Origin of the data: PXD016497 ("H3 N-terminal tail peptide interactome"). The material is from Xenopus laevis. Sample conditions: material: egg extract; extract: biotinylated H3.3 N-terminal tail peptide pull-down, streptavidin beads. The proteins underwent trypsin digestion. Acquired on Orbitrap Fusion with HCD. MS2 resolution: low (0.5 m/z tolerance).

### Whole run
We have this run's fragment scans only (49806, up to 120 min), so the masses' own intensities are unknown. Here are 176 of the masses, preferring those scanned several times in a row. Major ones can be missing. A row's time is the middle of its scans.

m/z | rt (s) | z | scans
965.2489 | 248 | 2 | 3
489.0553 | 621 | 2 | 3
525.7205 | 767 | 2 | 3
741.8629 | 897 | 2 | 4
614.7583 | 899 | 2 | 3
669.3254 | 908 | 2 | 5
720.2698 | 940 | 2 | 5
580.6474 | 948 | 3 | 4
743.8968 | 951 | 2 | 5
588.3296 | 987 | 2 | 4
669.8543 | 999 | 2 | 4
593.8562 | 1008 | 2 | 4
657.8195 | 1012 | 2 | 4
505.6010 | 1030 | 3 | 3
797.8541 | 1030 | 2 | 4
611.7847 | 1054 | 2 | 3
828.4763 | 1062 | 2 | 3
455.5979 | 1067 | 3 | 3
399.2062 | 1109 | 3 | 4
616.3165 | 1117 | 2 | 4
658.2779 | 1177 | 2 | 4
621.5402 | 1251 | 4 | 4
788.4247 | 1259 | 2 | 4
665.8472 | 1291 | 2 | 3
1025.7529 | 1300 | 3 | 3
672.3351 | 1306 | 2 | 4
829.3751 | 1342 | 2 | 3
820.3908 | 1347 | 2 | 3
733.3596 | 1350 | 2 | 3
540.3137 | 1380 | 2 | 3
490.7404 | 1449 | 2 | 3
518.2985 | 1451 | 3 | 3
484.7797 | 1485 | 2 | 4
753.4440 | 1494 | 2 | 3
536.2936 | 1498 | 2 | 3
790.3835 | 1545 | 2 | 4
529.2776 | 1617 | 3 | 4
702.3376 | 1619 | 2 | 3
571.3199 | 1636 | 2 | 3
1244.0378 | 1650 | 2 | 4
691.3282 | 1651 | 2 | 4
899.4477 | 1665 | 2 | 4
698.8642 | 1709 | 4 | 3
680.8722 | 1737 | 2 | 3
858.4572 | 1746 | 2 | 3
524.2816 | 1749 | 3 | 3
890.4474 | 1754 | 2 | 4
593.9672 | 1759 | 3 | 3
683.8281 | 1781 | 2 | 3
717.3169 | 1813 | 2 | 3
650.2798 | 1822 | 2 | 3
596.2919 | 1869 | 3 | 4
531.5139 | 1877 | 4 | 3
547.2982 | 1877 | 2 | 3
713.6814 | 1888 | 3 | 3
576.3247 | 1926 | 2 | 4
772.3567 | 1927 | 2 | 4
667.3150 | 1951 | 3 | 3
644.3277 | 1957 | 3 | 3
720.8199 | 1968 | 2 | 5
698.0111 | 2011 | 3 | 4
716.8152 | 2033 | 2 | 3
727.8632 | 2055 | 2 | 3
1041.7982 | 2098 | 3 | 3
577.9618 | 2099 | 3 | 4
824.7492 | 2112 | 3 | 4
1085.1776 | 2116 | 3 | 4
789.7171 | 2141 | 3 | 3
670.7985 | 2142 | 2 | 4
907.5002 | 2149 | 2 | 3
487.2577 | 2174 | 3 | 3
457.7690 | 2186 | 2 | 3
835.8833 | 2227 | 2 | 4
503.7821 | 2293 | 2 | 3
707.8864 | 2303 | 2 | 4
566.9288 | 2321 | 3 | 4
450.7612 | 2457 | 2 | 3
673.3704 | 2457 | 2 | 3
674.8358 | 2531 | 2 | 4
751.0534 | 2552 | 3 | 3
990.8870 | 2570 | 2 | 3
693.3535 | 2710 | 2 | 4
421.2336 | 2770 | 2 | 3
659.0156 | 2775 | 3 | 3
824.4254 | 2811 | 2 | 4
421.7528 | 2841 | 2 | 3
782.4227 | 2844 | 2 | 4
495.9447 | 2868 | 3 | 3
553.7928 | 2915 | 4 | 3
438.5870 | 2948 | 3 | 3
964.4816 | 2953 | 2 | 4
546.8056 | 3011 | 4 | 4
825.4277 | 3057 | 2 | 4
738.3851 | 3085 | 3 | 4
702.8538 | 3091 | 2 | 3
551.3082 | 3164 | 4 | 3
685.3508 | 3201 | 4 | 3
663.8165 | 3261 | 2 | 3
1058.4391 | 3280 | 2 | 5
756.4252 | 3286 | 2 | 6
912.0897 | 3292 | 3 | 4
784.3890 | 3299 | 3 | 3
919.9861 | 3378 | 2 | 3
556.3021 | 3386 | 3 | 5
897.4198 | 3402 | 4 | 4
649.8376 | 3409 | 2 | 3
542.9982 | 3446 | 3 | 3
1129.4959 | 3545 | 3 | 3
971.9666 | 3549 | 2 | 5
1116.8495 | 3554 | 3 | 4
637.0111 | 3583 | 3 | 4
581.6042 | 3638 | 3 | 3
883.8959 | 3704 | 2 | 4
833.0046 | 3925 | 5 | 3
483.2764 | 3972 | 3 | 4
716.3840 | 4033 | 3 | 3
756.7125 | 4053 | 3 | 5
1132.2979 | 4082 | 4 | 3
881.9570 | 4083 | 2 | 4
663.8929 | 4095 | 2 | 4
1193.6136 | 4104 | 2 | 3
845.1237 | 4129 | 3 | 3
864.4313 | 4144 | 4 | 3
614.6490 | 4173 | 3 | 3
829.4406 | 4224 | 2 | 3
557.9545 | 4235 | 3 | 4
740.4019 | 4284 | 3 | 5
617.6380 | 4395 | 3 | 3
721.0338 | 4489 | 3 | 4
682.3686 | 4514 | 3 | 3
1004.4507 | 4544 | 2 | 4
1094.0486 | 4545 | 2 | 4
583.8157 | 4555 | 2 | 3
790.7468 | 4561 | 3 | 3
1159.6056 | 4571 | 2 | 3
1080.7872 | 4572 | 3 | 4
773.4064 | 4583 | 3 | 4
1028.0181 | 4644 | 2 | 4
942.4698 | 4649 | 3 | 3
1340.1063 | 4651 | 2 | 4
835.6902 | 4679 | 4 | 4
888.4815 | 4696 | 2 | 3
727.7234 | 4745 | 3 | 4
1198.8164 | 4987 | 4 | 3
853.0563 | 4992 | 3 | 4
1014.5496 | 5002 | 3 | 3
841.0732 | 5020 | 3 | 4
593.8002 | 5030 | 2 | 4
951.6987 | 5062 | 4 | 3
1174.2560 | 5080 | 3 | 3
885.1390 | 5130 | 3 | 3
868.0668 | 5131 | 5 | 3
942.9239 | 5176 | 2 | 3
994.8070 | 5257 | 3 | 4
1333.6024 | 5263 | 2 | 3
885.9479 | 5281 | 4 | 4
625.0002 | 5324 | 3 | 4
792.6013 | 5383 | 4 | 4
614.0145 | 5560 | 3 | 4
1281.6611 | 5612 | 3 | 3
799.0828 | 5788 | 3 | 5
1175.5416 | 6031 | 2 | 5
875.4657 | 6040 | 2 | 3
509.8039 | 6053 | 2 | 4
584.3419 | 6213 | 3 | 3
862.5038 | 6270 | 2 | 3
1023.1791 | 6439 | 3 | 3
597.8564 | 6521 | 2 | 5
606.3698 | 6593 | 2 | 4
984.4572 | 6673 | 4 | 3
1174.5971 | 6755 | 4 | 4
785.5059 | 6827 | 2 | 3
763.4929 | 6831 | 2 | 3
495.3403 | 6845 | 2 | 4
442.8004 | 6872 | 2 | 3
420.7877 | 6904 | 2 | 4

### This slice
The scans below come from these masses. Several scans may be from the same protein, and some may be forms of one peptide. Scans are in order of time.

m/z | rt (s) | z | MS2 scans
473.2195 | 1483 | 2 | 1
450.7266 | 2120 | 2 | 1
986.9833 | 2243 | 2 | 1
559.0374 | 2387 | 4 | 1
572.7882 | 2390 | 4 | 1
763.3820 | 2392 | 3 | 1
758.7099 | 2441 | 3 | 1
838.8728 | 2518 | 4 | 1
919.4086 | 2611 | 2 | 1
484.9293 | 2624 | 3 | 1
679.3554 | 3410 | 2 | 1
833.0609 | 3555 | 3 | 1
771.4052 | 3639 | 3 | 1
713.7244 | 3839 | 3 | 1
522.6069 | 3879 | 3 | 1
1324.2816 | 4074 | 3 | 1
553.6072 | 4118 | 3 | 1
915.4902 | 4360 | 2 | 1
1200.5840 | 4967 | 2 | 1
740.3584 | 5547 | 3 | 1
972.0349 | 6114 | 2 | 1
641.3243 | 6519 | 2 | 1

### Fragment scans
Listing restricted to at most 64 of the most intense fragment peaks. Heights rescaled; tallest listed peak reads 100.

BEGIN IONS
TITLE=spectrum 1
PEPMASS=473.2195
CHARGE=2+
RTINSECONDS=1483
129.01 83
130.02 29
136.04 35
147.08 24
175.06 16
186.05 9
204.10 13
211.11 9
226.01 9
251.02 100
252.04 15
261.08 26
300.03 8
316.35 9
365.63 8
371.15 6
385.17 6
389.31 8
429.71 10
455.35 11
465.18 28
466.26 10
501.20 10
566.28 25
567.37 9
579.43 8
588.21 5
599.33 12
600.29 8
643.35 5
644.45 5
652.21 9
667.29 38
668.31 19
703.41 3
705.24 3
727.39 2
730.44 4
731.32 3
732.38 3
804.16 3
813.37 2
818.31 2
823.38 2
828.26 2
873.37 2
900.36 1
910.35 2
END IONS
First choice: DYTTGFGGK, high
Source protein: Cortactin S homeolog (cttn.S, B7ZQN6)
Annotation: a2 at 251.02; y1-H2O at 129.01; y7 at 667.29; immonium Y at 136.04; y5 at 465.18; y3 or b2-H2O at 261.08; y6 at 566.28; y1 at 147.08; y7 13C at 668.31; y2 at 204.10; y5 13C at 466.26; y6 13C at 567.37; y2-H2O at 186.05; y8-NH3 at 813.37

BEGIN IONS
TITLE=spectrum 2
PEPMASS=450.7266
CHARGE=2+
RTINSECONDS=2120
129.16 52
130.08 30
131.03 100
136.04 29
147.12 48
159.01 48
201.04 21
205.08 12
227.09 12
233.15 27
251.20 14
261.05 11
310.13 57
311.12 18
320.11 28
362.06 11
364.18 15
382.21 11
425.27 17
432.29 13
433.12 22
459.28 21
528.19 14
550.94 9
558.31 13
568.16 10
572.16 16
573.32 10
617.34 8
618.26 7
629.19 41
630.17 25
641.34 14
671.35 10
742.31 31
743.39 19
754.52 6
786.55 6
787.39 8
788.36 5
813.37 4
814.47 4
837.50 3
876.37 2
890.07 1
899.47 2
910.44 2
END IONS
First choice: SALGFDYK, very high
Source protein: Cortactin S homeolog (cttn.S, B7ZQN6)
Annotation: a2 at 131.03; y2 at 310.13; y1-H2O at 129.16; y1 at 147.12; b2 at 159.01; y5 at 629.19; y6 at 742.31; immonium Y at 136.04; y6 13C at 743.39; y3 at 425.27; y4 at 572.16; y7 at 813.37

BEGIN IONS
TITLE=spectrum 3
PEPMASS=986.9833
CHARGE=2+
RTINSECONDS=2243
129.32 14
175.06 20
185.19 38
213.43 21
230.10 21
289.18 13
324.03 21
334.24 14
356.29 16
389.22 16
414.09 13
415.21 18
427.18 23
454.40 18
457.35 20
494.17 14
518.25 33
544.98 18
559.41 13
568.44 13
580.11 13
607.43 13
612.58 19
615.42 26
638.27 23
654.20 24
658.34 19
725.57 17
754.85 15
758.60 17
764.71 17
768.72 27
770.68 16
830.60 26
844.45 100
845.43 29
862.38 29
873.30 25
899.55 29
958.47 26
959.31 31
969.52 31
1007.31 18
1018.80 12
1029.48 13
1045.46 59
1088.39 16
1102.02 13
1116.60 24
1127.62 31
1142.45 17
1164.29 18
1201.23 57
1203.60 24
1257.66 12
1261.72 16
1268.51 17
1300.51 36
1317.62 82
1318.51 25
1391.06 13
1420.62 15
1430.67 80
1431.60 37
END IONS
First choice: ALETQLNSASNPNDETIR, very high
Source protein: Putative elongator complex protein 1 (elp1, Q2TAQ1)
Annotation: y7 at 844.45; y12 at 1317.62; y13 at 1430.67; y9 at 1045.46; b2 at 185.19; y13 13C at 1431.60; y4 at 518.25; y7 13C at 845.43; y8 at 958.47; y15 2+ at 830.60; y5-H2O at 615.42; y12 13C at 1318.51; y11 at 1203.60; y10 at 1116.60; b6-H2O at 638.27; y1 at 175.06; b4 at 415.21; y3 at 389.22

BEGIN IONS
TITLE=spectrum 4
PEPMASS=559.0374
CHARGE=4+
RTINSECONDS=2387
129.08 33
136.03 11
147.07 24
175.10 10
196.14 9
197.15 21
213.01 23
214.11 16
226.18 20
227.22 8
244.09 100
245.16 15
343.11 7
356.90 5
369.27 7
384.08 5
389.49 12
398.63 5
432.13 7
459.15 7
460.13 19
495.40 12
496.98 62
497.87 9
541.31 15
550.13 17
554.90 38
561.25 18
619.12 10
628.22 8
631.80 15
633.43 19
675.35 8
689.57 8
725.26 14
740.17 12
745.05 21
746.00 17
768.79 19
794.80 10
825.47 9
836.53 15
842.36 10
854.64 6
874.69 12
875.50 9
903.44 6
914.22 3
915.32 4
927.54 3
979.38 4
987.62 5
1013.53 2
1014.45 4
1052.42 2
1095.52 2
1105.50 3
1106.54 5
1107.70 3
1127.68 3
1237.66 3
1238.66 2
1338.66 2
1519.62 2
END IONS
First choice: QLVSRPDVVEMHDVTAPDPK, very high
Source protein: Splicing factor 3B subunit 2 isoform X1 (sf3b2.S, A0A8J0V556)
Annotation: y2 at 244.09; b13-H2O 3+ at 496.98; precursor-H2O 4+ at 554.90; y1-H2O at 129.08; y1 at 147.07; b13-H2O 2+ at 745.05; y2-H2O at 226.18; y17 3+ at 631.80; b14-H2O 2+ or b14-NH3 2+ at 794.80; y8 at 842.36; b11-H2O 2+ at 619.12; y15 2+ or y8-NH3 at 825.47; y16 2+ at 903.44; b7 2+ at 398.63; b10-NH3 at 1106.54; y9 at 979.38; b11-NH3 at 1237.66; b10-H2O at 1105.50; b10-NH3 13C at 1107.70; b11-NH3 13C at 1238.66; y12 at 1338.66

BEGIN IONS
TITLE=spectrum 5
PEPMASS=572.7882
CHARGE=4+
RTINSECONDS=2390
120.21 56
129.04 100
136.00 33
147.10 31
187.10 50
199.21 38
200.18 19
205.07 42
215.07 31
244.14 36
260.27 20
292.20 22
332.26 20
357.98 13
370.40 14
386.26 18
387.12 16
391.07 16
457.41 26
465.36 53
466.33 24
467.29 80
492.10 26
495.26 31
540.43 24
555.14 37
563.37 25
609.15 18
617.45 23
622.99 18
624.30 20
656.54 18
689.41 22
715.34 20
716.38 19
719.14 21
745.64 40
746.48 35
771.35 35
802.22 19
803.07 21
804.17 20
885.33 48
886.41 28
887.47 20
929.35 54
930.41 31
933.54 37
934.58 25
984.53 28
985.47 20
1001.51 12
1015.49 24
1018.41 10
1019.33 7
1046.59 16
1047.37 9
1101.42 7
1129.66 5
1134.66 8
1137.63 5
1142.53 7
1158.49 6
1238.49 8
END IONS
First choice: FGVQTDRVDQSAVNFEYKGK, very high
Source protein: a variant or close relative of Cortactin S homeolog (cttn.S, B7ZQN6)
Annotation: y1-H2O at 129.04; immonium F at 120.21; y16 2+ at 929.35; b2-H2O or y2-NH3 at 187.10; y7 at 885.33; b2 at 205.07; y6 at 771.35; immonium Y at 136.00; y4 at 495.26; y1 at 147.10; y8 at 984.53; b11 2+ at 617.45; y5 at 624.30; y8 13C at 985.47; y3 at 332.26; y6 2+ at 386.26; b9-NH3 at 1001.51; b9 at 1018.41; b9 13C at 1019.33; y10 at 1142.53

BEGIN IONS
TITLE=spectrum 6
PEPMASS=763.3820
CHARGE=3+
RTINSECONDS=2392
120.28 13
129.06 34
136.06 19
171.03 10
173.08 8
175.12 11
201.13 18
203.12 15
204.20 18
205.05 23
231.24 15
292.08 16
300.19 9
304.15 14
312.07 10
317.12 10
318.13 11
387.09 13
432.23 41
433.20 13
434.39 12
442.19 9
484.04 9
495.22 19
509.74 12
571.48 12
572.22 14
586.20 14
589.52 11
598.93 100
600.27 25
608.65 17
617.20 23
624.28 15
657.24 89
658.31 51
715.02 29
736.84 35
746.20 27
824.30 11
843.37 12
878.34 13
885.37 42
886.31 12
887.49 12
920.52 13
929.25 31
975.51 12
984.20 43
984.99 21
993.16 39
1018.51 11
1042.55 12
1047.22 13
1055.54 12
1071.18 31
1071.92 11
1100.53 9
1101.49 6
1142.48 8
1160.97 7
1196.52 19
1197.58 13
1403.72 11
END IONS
The same neutral mass as scan 5, in a different charge state and at about the same time. Recurring here: that scan's b2, b9, b11 2+, y4, y5, y7, y10 and y16 2+.
First choice: FGVQTDRVDQSAVNFEYKGK, very high
Source protein: a variant or close relative of Cortactin S homeolog (cttn.S, B7ZQN6)
Annotation: y7 at 885.37; b4 at 432.23; y17 2+ at 993.16; y1-H2O at 129.06; y16 2+ at 929.25; y19 2+ at 1071.18; b2 at 205.05; b11 2+ at 617.20; immonium Y at 136.06; y4 at 495.22; y2 at 204.20; y5 at 624.28; y10 2+ at 572.22; b3 at 304.15; y15 3+ at 586.20; b4 13C at 433.20; y15 2+ at 878.34; b9 2+ at 509.74; y9 at 1055.54; y7 13C at 886.31; y18 2+ at 1042.55; b9 at 1018.51; b19 2+ at 1071.92; b13 at 1403.72; y10 at 1142.48

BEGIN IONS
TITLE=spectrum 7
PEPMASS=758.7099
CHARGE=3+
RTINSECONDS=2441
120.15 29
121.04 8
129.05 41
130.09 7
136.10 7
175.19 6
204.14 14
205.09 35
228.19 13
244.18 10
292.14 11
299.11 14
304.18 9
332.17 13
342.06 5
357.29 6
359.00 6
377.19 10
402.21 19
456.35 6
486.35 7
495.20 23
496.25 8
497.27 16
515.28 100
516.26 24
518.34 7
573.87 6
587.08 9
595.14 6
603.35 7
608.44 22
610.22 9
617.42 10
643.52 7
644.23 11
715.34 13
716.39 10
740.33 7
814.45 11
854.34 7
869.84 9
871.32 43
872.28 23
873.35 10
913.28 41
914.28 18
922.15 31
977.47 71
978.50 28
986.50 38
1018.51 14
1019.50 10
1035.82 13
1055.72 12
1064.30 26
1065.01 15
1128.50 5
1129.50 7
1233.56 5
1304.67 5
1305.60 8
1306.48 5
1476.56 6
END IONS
First choice: FGVQTDRVDQSAVNFDYKGK, very high
Source protein: Cortactin S homeolog (cttn.S, B7ZQN6)
Annotation: b5-H2O at 515.28; y17-H2O 2+ or y17-NH3 2+ at 977.47; y7 or y15 2+ at 871.32; y1-H2O at 129.05; b2 at 205.09; y16 2+ at 922.15; immonium F at 120.15; y19 2+ or b19 2+ at 1064.30; y4 at 495.20; b11-H2O 2+ at 608.44; b9 at 1018.51; y2 at 204.14; y3 at 332.17; y18 2+ or b18 2+ at 1035.82; b19-H2O 2+ or y19-NH3 2+ at 1055.72; b12-NH3 2+ or b12-H2O 2+ at 644.23; y10 3+ at 377.19; b9 13C at 1019.50; b11 2+ at 617.42; y5 at 610.22; b3 at 304.18; y4 13C at 496.25; b10-NH3 at 1129.50; y6-NH3 at 740.33; immonium Y at 136.10; y7-NH3 at 854.34; b10 2+ at 573.87; b12 at 1304.67; b11 at 1233.56

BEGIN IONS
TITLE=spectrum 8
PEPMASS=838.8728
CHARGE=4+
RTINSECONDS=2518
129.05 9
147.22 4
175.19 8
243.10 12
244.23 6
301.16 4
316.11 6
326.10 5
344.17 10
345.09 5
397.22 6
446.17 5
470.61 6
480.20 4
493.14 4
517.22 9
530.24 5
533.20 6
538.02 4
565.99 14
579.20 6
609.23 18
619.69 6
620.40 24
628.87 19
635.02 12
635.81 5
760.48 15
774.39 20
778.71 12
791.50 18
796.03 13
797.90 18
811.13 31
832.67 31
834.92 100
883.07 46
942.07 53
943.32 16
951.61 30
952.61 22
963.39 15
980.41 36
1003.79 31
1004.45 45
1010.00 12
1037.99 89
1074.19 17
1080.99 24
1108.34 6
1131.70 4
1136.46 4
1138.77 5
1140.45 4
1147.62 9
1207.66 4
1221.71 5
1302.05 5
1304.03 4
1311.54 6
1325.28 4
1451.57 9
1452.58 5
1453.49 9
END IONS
First choice: [Acetyl]-AETADGSREDMMDHTSQVRDDTEISSTAVR, very high
Source protein: Splicing factor 3B subunit 2 isoform X1 (sf3b2.S, A0A8J0V556)
Annotation: y25 3+ at 942.07; y16 2+ at 883.07; y26 3+ at 980.41; y27 3+ or b27 3+ at 1003.79; y15 2+ at 832.67; y17 2+ at 951.61; y6 at 620.40; b10 or y19 2+ at 1074.19; y9 at 963.39; y20 3+ at 760.48; b2 at 243.10; y17 3+ at 635.02; b3 at 344.17; b13 at 1451.57; y1 at 175.19; y5 at 533.20; a3 at 316.11; b4-H2O at 397.22; b5 at 530.24; y4 at 446.17; b13 13C at 1452.58; b3-H2O at 326.10; b9 2+ at 480.20

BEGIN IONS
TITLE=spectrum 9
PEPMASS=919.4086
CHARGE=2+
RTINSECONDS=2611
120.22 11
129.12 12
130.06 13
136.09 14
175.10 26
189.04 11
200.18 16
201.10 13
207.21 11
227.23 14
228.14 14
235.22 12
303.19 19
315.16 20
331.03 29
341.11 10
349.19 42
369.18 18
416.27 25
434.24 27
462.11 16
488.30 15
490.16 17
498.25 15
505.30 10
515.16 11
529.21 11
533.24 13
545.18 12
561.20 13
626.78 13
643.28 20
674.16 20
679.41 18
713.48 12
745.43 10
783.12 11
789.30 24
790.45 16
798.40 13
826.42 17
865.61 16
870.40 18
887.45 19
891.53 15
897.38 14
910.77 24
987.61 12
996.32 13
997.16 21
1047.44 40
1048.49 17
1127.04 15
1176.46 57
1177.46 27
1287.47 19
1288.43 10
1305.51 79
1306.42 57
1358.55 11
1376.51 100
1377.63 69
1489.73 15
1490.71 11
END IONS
First choice: FSNLAEEEEDEELQR, very high
Source protein: Translation initiation factor eIF2B subunit epsilon (eif2b5.S, A0A974CRK6)
Annotation: y11 at 1376.51; y10 at 1305.51; y11 13C at 1377.63; y9 at 1176.46; y10 13C at 1306.42; b3 at 349.19; y8 at 1047.44; b3-H2O at 331.03; a4 at 434.24; y9 13C at 1177.46; y1 at 175.10; y3 at 416.27; y6 at 789.30; y2 at 303.19; y10-H2O at 1287.47; y8 13C at 1048.49; b4 at 462.11; y6 13C at 790.45; y12 at 1489.73; b5 at 533.24; b2 at 235.22; y4 at 545.18; y12 13C at 1490.71; b5-H2O or y8-H2O 2+ at 515.16; a2 at 207.21; y11-H2O at 1358.55; a5 at 505.30; y10-H2O 13C at 1288.43; y12 2+ at 745.43

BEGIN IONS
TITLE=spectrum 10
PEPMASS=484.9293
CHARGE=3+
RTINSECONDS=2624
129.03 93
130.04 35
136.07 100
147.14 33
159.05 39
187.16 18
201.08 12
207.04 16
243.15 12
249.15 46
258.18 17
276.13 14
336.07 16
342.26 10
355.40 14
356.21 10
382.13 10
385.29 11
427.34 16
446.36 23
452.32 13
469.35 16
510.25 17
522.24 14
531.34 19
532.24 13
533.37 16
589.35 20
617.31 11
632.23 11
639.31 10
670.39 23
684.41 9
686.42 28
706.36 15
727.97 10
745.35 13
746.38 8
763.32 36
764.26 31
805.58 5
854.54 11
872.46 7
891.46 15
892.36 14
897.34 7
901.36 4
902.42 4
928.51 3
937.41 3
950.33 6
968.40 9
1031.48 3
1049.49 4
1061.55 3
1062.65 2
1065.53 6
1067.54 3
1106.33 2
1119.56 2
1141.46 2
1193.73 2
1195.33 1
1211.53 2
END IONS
First choice: LYDGLKGPVSFEK, very high
Source protein: Hyaluronan-mediated motility receptor (RHAMM) L homeolog (hmmr.L, Q6DD84)
Annotation: immonium Y at 136.07; y1-H2O at 129.03; a2 at 249.15; y7 at 763.32; y1 at 147.14; y12 2+ at 670.39; y8 2+ at 446.36; y10 2+ at 531.34; y2-H2O at 258.18; y4 at 510.25; y6 at 706.36; y8 at 891.46; y2 at 276.13; y10-H2O 2+ at 522.24; y7-H2O at 745.35; y7 2+ at 382.13; y10 at 1061.55; y10 13C at 1062.65

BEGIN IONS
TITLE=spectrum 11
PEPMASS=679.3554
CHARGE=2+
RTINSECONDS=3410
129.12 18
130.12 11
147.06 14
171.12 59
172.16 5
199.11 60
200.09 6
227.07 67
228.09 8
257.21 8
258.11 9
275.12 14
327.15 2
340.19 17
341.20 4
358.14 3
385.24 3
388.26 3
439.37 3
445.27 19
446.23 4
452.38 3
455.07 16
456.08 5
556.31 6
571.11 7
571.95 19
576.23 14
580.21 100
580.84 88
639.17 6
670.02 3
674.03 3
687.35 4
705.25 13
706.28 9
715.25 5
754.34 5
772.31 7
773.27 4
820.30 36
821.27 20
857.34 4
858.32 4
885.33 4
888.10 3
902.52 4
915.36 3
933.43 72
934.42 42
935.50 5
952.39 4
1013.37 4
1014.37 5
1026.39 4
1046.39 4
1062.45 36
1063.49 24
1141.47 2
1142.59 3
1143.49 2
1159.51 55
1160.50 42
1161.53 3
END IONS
First choice: VVPELDEMGLQK, very high
Source protein: Programmed cell death protein 4 (MGC69154, A0A8J1LID9)
Annotation: y10 2+ at 580.21; y8 at 933.43; b2 at 199.11; a2 at 171.12; y10 at 1159.51; y10 13C at 1160.50; y8 13C at 934.42; y7 at 820.30; y9 at 1062.45; y9 13C at 1063.49; y7 13C at 821.27; y4 at 445.27; y1-H2O at 129.12; y5 at 576.23; y2 at 275.12; y1 at 147.06; y6 at 705.25; y2-NH3 at 258.11; a7 at 754.34; y6-H2O at 687.35; y4 13C at 446.23; b9-H2O at 952.39; y10-NH3 at 1142.59; y3 at 388.26; y8-H2O at 915.36; y10-H2O at 1141.47; y10-NH3 13C at 1143.49

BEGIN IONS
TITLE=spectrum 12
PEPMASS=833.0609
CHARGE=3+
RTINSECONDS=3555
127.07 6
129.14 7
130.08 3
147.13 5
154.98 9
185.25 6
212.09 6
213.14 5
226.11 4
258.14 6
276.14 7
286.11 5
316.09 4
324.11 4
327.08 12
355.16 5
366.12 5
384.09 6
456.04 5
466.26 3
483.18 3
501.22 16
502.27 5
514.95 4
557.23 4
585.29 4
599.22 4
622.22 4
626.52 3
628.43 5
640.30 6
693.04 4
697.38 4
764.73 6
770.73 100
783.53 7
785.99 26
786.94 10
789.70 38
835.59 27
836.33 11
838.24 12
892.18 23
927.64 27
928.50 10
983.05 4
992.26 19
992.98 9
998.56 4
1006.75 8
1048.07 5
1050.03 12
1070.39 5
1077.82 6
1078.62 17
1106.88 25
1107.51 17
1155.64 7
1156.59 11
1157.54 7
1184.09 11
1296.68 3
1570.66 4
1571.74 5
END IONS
First choice: MGPGGDEALVGEEVPRDWTPQEK, very high
Source protein: Programmed cell death protein 4 (MGC69154, A0A8J1LID9)
Annotation: y21 3+ at 770.73; y22 3+ at 789.70; y14 2+ at 835.59; y16 2+ at 927.64; y13 2+ at 785.99; y20 2+ at 1106.88; y15 2+ at 892.18; y17 2+ at 992.26; y4 at 501.22; y9 at 1156.59; y2 at 276.14; y9 13C at 1157.54; y1-H2O at 129.14; y4 13C at 502.27; b3 at 286.11; y10 2+ at 628.43; y13 13C at 1571.74; y1 at 147.13; y17-H2O 2+ at 983.05; y11 2+ at 693.04; b8-H2O at 697.38; y13 at 1570.66; y5-NH3 at 585.29; y4-H2O at 483.18

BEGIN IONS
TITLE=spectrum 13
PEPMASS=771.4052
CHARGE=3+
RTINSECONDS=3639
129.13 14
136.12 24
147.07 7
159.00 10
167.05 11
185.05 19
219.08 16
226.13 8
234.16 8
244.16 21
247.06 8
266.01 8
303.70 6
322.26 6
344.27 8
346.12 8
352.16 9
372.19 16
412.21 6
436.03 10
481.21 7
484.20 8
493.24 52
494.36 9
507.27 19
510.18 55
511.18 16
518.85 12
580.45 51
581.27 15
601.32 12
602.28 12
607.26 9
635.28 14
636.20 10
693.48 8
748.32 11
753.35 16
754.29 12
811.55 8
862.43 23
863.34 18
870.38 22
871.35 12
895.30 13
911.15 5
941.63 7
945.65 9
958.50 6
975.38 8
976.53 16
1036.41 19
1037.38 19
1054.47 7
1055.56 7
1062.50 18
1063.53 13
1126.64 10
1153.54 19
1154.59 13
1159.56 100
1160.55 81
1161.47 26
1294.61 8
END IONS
First choice: ASNVKTPGDPSVPSLNLQNAFR, very high
Source protein: FACT complex subunit SPT16 (supt16h, Q9W603)
Annotation: y10 at 1159.56; y10 13C at 1160.55; y10 2+ at 580.45; y7 at 862.43; b9 at 870.38; y4 at 507.27; b12 at 1153.54; y9 at 1062.50; b4 at 372.19; y5 at 635.28; b12 13C at 1154.59; y9 13C at 1063.53; b6 at 601.32; b9 13C at 871.35; b11-H2O 2+ at 518.85; y6 at 748.32; b2 at 159.00; b10 2+ at 484.20; y8 at 975.38; b11 at 1054.47; y2 at 322.26; y8-NH3 at 958.50

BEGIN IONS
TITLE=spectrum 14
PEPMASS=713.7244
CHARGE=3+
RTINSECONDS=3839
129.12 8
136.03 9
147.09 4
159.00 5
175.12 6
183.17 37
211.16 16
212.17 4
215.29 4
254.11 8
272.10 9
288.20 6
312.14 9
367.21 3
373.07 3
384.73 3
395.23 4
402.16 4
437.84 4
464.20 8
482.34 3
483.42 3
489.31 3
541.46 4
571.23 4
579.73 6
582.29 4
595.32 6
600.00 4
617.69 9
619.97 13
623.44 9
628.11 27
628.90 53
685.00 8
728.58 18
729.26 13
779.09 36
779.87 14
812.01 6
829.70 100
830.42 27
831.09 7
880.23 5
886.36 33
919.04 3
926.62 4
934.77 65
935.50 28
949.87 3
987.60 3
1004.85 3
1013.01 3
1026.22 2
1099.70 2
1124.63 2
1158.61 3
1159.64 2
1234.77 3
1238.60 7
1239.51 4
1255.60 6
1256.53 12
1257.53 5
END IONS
First choice: GTIPITTSIPPLMSSTNRPR, very high
Source protein: Splicing factor 3B subunit 2 isoform X1 (sf3b2.S, A0A8J0V556)
Annotation: y15 2+ at 829.70; y17 2+ or b18 2+ at 934.77; y14 2+ at 779.09; y16 2+ at 886.36; y11 2+ at 628.11; y13 2+ at 728.58; y17 3+ at 623.44; y17-H2O 3+ or y17-NH3 3+ at 617.69; y2 or b3 at 272.10; b5-H2O at 464.20; b3-H2O or y2-H2O at 254.11; y12 2+ at 685.00; y1 at 175.12; y11 at 1255.60; y10 2+ at 579.73; b2 at 159.00; b5 at 482.34; y10 at 1158.61; y10 13C at 1159.64

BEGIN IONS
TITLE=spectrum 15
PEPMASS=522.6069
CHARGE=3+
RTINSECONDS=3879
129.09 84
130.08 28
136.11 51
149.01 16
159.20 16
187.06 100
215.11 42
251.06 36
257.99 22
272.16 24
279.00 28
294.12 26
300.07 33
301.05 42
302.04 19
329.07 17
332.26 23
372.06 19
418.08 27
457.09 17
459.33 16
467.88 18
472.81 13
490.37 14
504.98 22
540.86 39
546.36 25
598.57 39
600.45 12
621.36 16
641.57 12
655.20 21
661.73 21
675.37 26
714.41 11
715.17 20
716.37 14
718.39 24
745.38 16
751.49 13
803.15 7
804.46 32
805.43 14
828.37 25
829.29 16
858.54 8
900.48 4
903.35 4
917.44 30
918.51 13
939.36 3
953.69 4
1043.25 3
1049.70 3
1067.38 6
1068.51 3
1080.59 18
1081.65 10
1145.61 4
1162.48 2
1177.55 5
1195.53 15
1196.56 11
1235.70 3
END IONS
First choice: AGELDYLEETLKGK, very high
Source protein: Hyaluronan-mediated motility receptor (RHAMM) L homeolog (hmmr.L, Q6DD84)
Annotation: b2 at 129.09; immonium Y at 136.11; y10 2+ at 598.57; y9 2+ at 540.86; y7 at 804.46; y8 at 917.44; y6 at 675.37; y5 at 546.36; y3 at 332.26; b3 at 257.99; y11 2+ at 655.20; y9 at 1080.59; y8 2+ at 459.33; y10 at 1195.53; y7 13C at 805.43; y8 13C at 918.51; y10 13C at 1196.56; y9 13C at 1081.65; y10-H2O at 1177.55; y8-NH3 at 900.48

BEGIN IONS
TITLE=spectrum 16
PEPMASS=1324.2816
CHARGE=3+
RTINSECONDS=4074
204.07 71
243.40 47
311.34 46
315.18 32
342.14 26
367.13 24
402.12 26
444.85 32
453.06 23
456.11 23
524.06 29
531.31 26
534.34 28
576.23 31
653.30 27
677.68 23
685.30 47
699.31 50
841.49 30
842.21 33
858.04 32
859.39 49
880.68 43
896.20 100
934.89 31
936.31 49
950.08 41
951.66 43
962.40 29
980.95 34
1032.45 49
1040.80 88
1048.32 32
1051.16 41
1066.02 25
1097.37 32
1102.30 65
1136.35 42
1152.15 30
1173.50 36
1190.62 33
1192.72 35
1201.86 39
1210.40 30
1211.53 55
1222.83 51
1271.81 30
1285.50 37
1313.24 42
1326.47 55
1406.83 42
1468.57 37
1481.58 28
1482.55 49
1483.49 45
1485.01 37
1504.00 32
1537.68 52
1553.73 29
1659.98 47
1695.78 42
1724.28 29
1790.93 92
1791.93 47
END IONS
First choice: AEESNKPDEPQEQPDTAAAATPAAAAEEEAAQVEITYK, high
Source protein: LOC100036826 protein (vat1.S, B1H1N8)
Annotation: y17 2+ at 896.20; y17 at 1790.93; b20 2+ at 1040.80; b13 at 1482.55; b33 2+ at 1659.98; y17 13C at 1791.93; b13 13C at 1483.49; y7 at 880.68; y8 at 951.66; b10 at 1097.37; b34 2+ at 1724.28; y5 at 653.30; b5 at 531.31; b12 2+ at 677.68

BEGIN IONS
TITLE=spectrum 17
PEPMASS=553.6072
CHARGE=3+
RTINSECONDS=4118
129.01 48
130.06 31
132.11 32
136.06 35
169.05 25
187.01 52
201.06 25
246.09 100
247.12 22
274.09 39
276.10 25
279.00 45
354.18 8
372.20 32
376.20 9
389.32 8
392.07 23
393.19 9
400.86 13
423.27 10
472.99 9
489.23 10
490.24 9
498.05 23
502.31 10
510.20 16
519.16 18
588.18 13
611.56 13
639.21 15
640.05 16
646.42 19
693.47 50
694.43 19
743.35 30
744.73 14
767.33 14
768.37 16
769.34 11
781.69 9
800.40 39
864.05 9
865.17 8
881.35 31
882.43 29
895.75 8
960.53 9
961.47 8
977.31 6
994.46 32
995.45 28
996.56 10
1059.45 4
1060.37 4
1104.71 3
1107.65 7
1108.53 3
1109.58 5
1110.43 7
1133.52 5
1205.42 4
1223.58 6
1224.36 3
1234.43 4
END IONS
First choice: SWYDILNKESFEK, very high
Source protein: FACT complex subunit SPT16 (supt16h, Q9W603)
Annotation: a2 at 246.09; y11 2+ at 693.47; y1-H2O at 129.01; b2 at 274.09; immonium Y at 136.06; y8 at 994.46; y7 at 881.35; y2 at 276.10; y8 2+ at 498.05; y4 at 510.20; y5 at 639.21; y6 at 767.33; y3 at 423.27; y9 at 1107.65; y9 13C at 1108.53

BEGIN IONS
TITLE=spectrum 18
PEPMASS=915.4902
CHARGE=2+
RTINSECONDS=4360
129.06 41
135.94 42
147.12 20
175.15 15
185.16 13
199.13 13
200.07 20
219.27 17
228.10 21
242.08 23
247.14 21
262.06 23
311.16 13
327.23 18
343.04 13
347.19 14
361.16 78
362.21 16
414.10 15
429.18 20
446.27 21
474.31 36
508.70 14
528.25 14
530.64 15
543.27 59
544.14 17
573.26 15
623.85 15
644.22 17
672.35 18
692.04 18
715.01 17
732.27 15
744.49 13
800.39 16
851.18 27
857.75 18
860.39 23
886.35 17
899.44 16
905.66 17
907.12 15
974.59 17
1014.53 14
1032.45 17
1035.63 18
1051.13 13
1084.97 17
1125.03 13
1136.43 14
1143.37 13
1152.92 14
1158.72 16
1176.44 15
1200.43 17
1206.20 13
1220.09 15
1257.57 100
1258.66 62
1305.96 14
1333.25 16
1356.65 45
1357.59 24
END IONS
First choice: VFNIVGGEDVQEPVSLK, very high
Source protein: Box C/D snoRNA protein 1 (znhit6.S, A0A8J0V263)
Annotation: y12 at 1257.57; b3 at 361.16; y12 13C at 1258.66; y5 at 543.27; y13 at 1356.65; y1-H2O at 129.06; b4 at 474.31; y13 13C at 1357.59; y2-H2O at 242.08; b2 at 247.14; y4 at 446.27; y1 at 147.12; y6 at 672.35; y5 13C at 544.14; b3 13C at 362.21; y8 at 899.44; y7 at 800.39; b5 at 573.26; y3 at 347.19; y9 at 1014.53

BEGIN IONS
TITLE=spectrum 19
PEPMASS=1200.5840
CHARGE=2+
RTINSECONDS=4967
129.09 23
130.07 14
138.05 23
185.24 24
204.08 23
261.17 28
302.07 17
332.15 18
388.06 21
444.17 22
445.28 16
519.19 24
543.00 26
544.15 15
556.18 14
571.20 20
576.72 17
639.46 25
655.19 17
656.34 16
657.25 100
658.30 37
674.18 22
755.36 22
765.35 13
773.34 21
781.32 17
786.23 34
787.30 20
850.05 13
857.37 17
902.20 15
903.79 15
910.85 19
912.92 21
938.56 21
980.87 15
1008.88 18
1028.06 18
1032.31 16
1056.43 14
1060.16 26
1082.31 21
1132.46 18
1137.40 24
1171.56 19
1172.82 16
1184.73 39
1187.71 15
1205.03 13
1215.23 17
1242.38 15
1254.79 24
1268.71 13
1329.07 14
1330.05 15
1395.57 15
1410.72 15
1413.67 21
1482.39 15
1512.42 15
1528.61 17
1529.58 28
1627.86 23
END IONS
First choice: MVATEAAVVDELNEAAEPDLAGGK, very high
Source protein: Splicing factor 3B subunit 2 isoform X1 (sf3b2.S, A0A8J0V556)
Annotation: y7 at 657.25; y7 13C at 658.30; y8 at 786.23; y3 at 261.17; y1-H2O at 129.09; y2 at 204.08; y16 at 1627.86; b8-H2O at 755.36; b7 at 674.18; b8 at 773.34; y14 at 1413.67; y8 13C at 787.30; y12 at 1171.56; y4 at 332.15; b3 at 302.07; y15 at 1528.61; y9 at 857.37; y14-H2O at 1395.57

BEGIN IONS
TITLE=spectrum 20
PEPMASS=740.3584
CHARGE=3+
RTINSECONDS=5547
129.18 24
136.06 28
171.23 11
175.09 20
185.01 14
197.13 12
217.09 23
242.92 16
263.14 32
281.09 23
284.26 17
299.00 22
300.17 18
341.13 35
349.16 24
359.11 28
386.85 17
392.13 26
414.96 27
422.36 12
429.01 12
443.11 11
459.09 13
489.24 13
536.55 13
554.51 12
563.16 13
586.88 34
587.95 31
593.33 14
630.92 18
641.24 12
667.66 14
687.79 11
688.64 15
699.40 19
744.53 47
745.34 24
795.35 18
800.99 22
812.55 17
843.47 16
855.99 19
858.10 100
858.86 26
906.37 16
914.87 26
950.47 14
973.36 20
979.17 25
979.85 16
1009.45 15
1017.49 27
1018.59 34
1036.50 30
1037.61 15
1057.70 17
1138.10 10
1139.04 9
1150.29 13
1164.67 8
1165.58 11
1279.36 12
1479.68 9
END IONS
First choice: FDEINLLSDYRFLEDSSR, very high
Source protein: Box C/D snoRNA protein 1 (znhit6.S, A0A8J0V263)
Annotation: y14 2+ at 858.10; y12 2+ at 744.53; y9 2+ at 586.88; b2 at 263.14; y17 2+ at 1036.50; immonium Y at 136.06; y15 2+ at 914.87; b3 at 392.13; y16 2+ at 979.17; y3 at 349.16; y13 2+ at 800.99; y1 at 175.09; b16 2+ at 979.85; y8 at 1009.45; y5 at 593.33; y11 3+ at 459.09; y11 2+ at 687.79

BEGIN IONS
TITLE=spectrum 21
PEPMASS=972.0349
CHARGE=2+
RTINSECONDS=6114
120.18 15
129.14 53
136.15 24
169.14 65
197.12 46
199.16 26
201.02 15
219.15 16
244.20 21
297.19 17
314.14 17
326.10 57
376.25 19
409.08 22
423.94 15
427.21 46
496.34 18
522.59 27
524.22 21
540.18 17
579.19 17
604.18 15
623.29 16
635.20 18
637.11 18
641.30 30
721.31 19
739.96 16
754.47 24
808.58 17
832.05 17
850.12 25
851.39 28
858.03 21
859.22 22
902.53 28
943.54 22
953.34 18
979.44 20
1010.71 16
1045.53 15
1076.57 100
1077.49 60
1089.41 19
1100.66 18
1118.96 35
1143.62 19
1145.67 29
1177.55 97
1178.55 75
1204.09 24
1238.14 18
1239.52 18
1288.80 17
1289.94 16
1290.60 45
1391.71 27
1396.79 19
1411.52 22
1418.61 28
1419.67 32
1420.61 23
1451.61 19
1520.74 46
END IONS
First choice: LIPVETLTPENVLYWR, very high
Source protein: Condensin complex subunit 3 (ncapg, Q9YHB5)
Annotation: y8 at 1076.57; y9 at 1177.55; y9 13C at 1178.55; y8 13C at 1077.49; y12 at 1520.74; y10 at 1290.60; b13 at 1419.67; y11 at 1391.71; a2 at 199.16; immonium Y at 136.15; b13 13C at 1420.61; y3 at 524.22; y7 at 979.44

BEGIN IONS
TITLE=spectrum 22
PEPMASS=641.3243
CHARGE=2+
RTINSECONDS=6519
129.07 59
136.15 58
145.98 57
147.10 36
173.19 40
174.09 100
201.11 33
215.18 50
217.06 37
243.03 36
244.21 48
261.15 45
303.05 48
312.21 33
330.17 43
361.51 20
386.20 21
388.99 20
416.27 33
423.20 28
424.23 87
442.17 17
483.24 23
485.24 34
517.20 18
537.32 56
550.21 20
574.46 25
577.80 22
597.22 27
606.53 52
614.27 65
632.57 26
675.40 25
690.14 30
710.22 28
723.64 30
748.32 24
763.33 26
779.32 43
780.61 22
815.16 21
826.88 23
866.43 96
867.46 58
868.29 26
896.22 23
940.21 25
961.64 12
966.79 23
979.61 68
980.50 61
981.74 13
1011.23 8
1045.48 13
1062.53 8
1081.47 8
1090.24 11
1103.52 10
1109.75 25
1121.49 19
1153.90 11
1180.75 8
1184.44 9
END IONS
First choice: [Acetyl]-MELSELLYNK, very high
Source protein: Dynactin subunit 5 (dctn5.S, Q6DJF9)
Annotation: b1 at 174.09; y7 at 866.43; y3 at 424.23; y8 at 979.61; b5-H2O at 614.27; y1-H2O at 129.07; immonium Y at 136.15; y7 13C at 867.46; a1 at 145.98; y4 at 537.32; b2 at 303.05; y2 at 261.15; y6 at 779.32; b4-H2O at 485.24; b3 at 416.27; precursor-H2O 2+ at 632.57

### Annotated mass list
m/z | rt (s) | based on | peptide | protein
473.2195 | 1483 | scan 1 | DYTTGFGGK | cttn.S
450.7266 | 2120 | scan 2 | SALGFDYK | cttn.S
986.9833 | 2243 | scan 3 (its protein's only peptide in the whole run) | ALETQLNSASNPNDETIR | elp1 (rests on one peptide)
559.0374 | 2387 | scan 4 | QLVSRPDVVEMHDVTAPDPK | sf3b2.S
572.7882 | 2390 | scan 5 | FGVQTDRVDQSAVNFEYKGK | a variant or close relative of cttn.S
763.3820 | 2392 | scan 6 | FGVQTDRVDQSAVNFEYKGK | a variant or close relative of cttn.S
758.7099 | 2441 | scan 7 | FGVQTDRVDQSAVNFDYKGK | cttn.S
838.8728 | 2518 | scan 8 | [Acetyl]-AETADGSREDMMDHTSQVRDDTEISSTAVR | sf3b2.S
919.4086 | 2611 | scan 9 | FSNLAEEEEDEELQR | eif2b5.S
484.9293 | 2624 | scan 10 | LYDGLKGPVSFEK | hmmr.L
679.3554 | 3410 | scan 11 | VVPELDEMGLQK | Programmed cell death protein 4 (A0A8J1LID9)
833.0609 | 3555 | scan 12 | MGPGGDEALVGEEVPRDWTPQEK | Programmed cell death protein 4 (A0A8J1LID9)
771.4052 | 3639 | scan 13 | ASNVKTPGDPSVPSLNLQNAFR | supt16h
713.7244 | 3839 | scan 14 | GTIPITTSIPPLMSSTNRPR | sf3b2.S
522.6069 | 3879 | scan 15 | AGELDYLEETLKGK | hmmr.L
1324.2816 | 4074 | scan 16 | AEESNKPDEPQEQPDTAAAATPAAAAEEEAAQVEITYK | vat1.S
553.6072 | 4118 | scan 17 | SWYDILNKESFEK | supt16h
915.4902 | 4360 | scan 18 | VFNIVGGEDVQEPVSLK | znhit6.S
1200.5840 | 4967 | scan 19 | MVATEAAVVDELNEAAEPDLAGGK | sf3b2.S
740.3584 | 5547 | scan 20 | FDEINLLSDYRFLEDSSR | znhit6.S
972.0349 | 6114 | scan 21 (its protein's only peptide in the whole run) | LIPVETLTPENVLYWR | ncapg (rests on one peptide)
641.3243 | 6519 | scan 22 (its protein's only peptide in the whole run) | [Acetyl]-MELSELLYNK | dctn5.S (rests on one peptide)

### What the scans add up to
- Scans 1, 2, 5, 6 and 7: 4 peptides of Cortactin S homeolog (cttn.S, B7ZQN6) or of its close relatives.
- Scans 4, 8, 14 and 19: 4 peptides of Splicing factor 3B subunit 2 isoform X1 (sf3b2.S, A0A8J0V556). These scans cover residues 2-31, 97-116, 209-232 and 329-348 of its 757 residues.
- Scans 10 and 15: 2 peptides of Hyaluronan-mediated motility receptor (RHAMM) L homeolog (hmmr.L, Q6DD84). These scans cover residues 28-40 and 541-554 of its 1175 residues.
- Scans 11 and 12: 2 peptides of Programmed cell death protein 4 (MGC69154, A0A8J1LID9). These scans cover residues 51-73 and 173-184 of its 484 residues.
- Scans 13 and 17: 2 peptides of FACT complex subunit SPT16 (supt16h, Q9W603). These scans cover residues 150-162 and 604-625 of its 1035 residues.
- Scans 18 and 20: 2 peptides of Box C/D snoRNA protein 1 (znhit6.S, A0A8J0V263). These scans cover residues 6-22 and 79-96 of its 291 residues.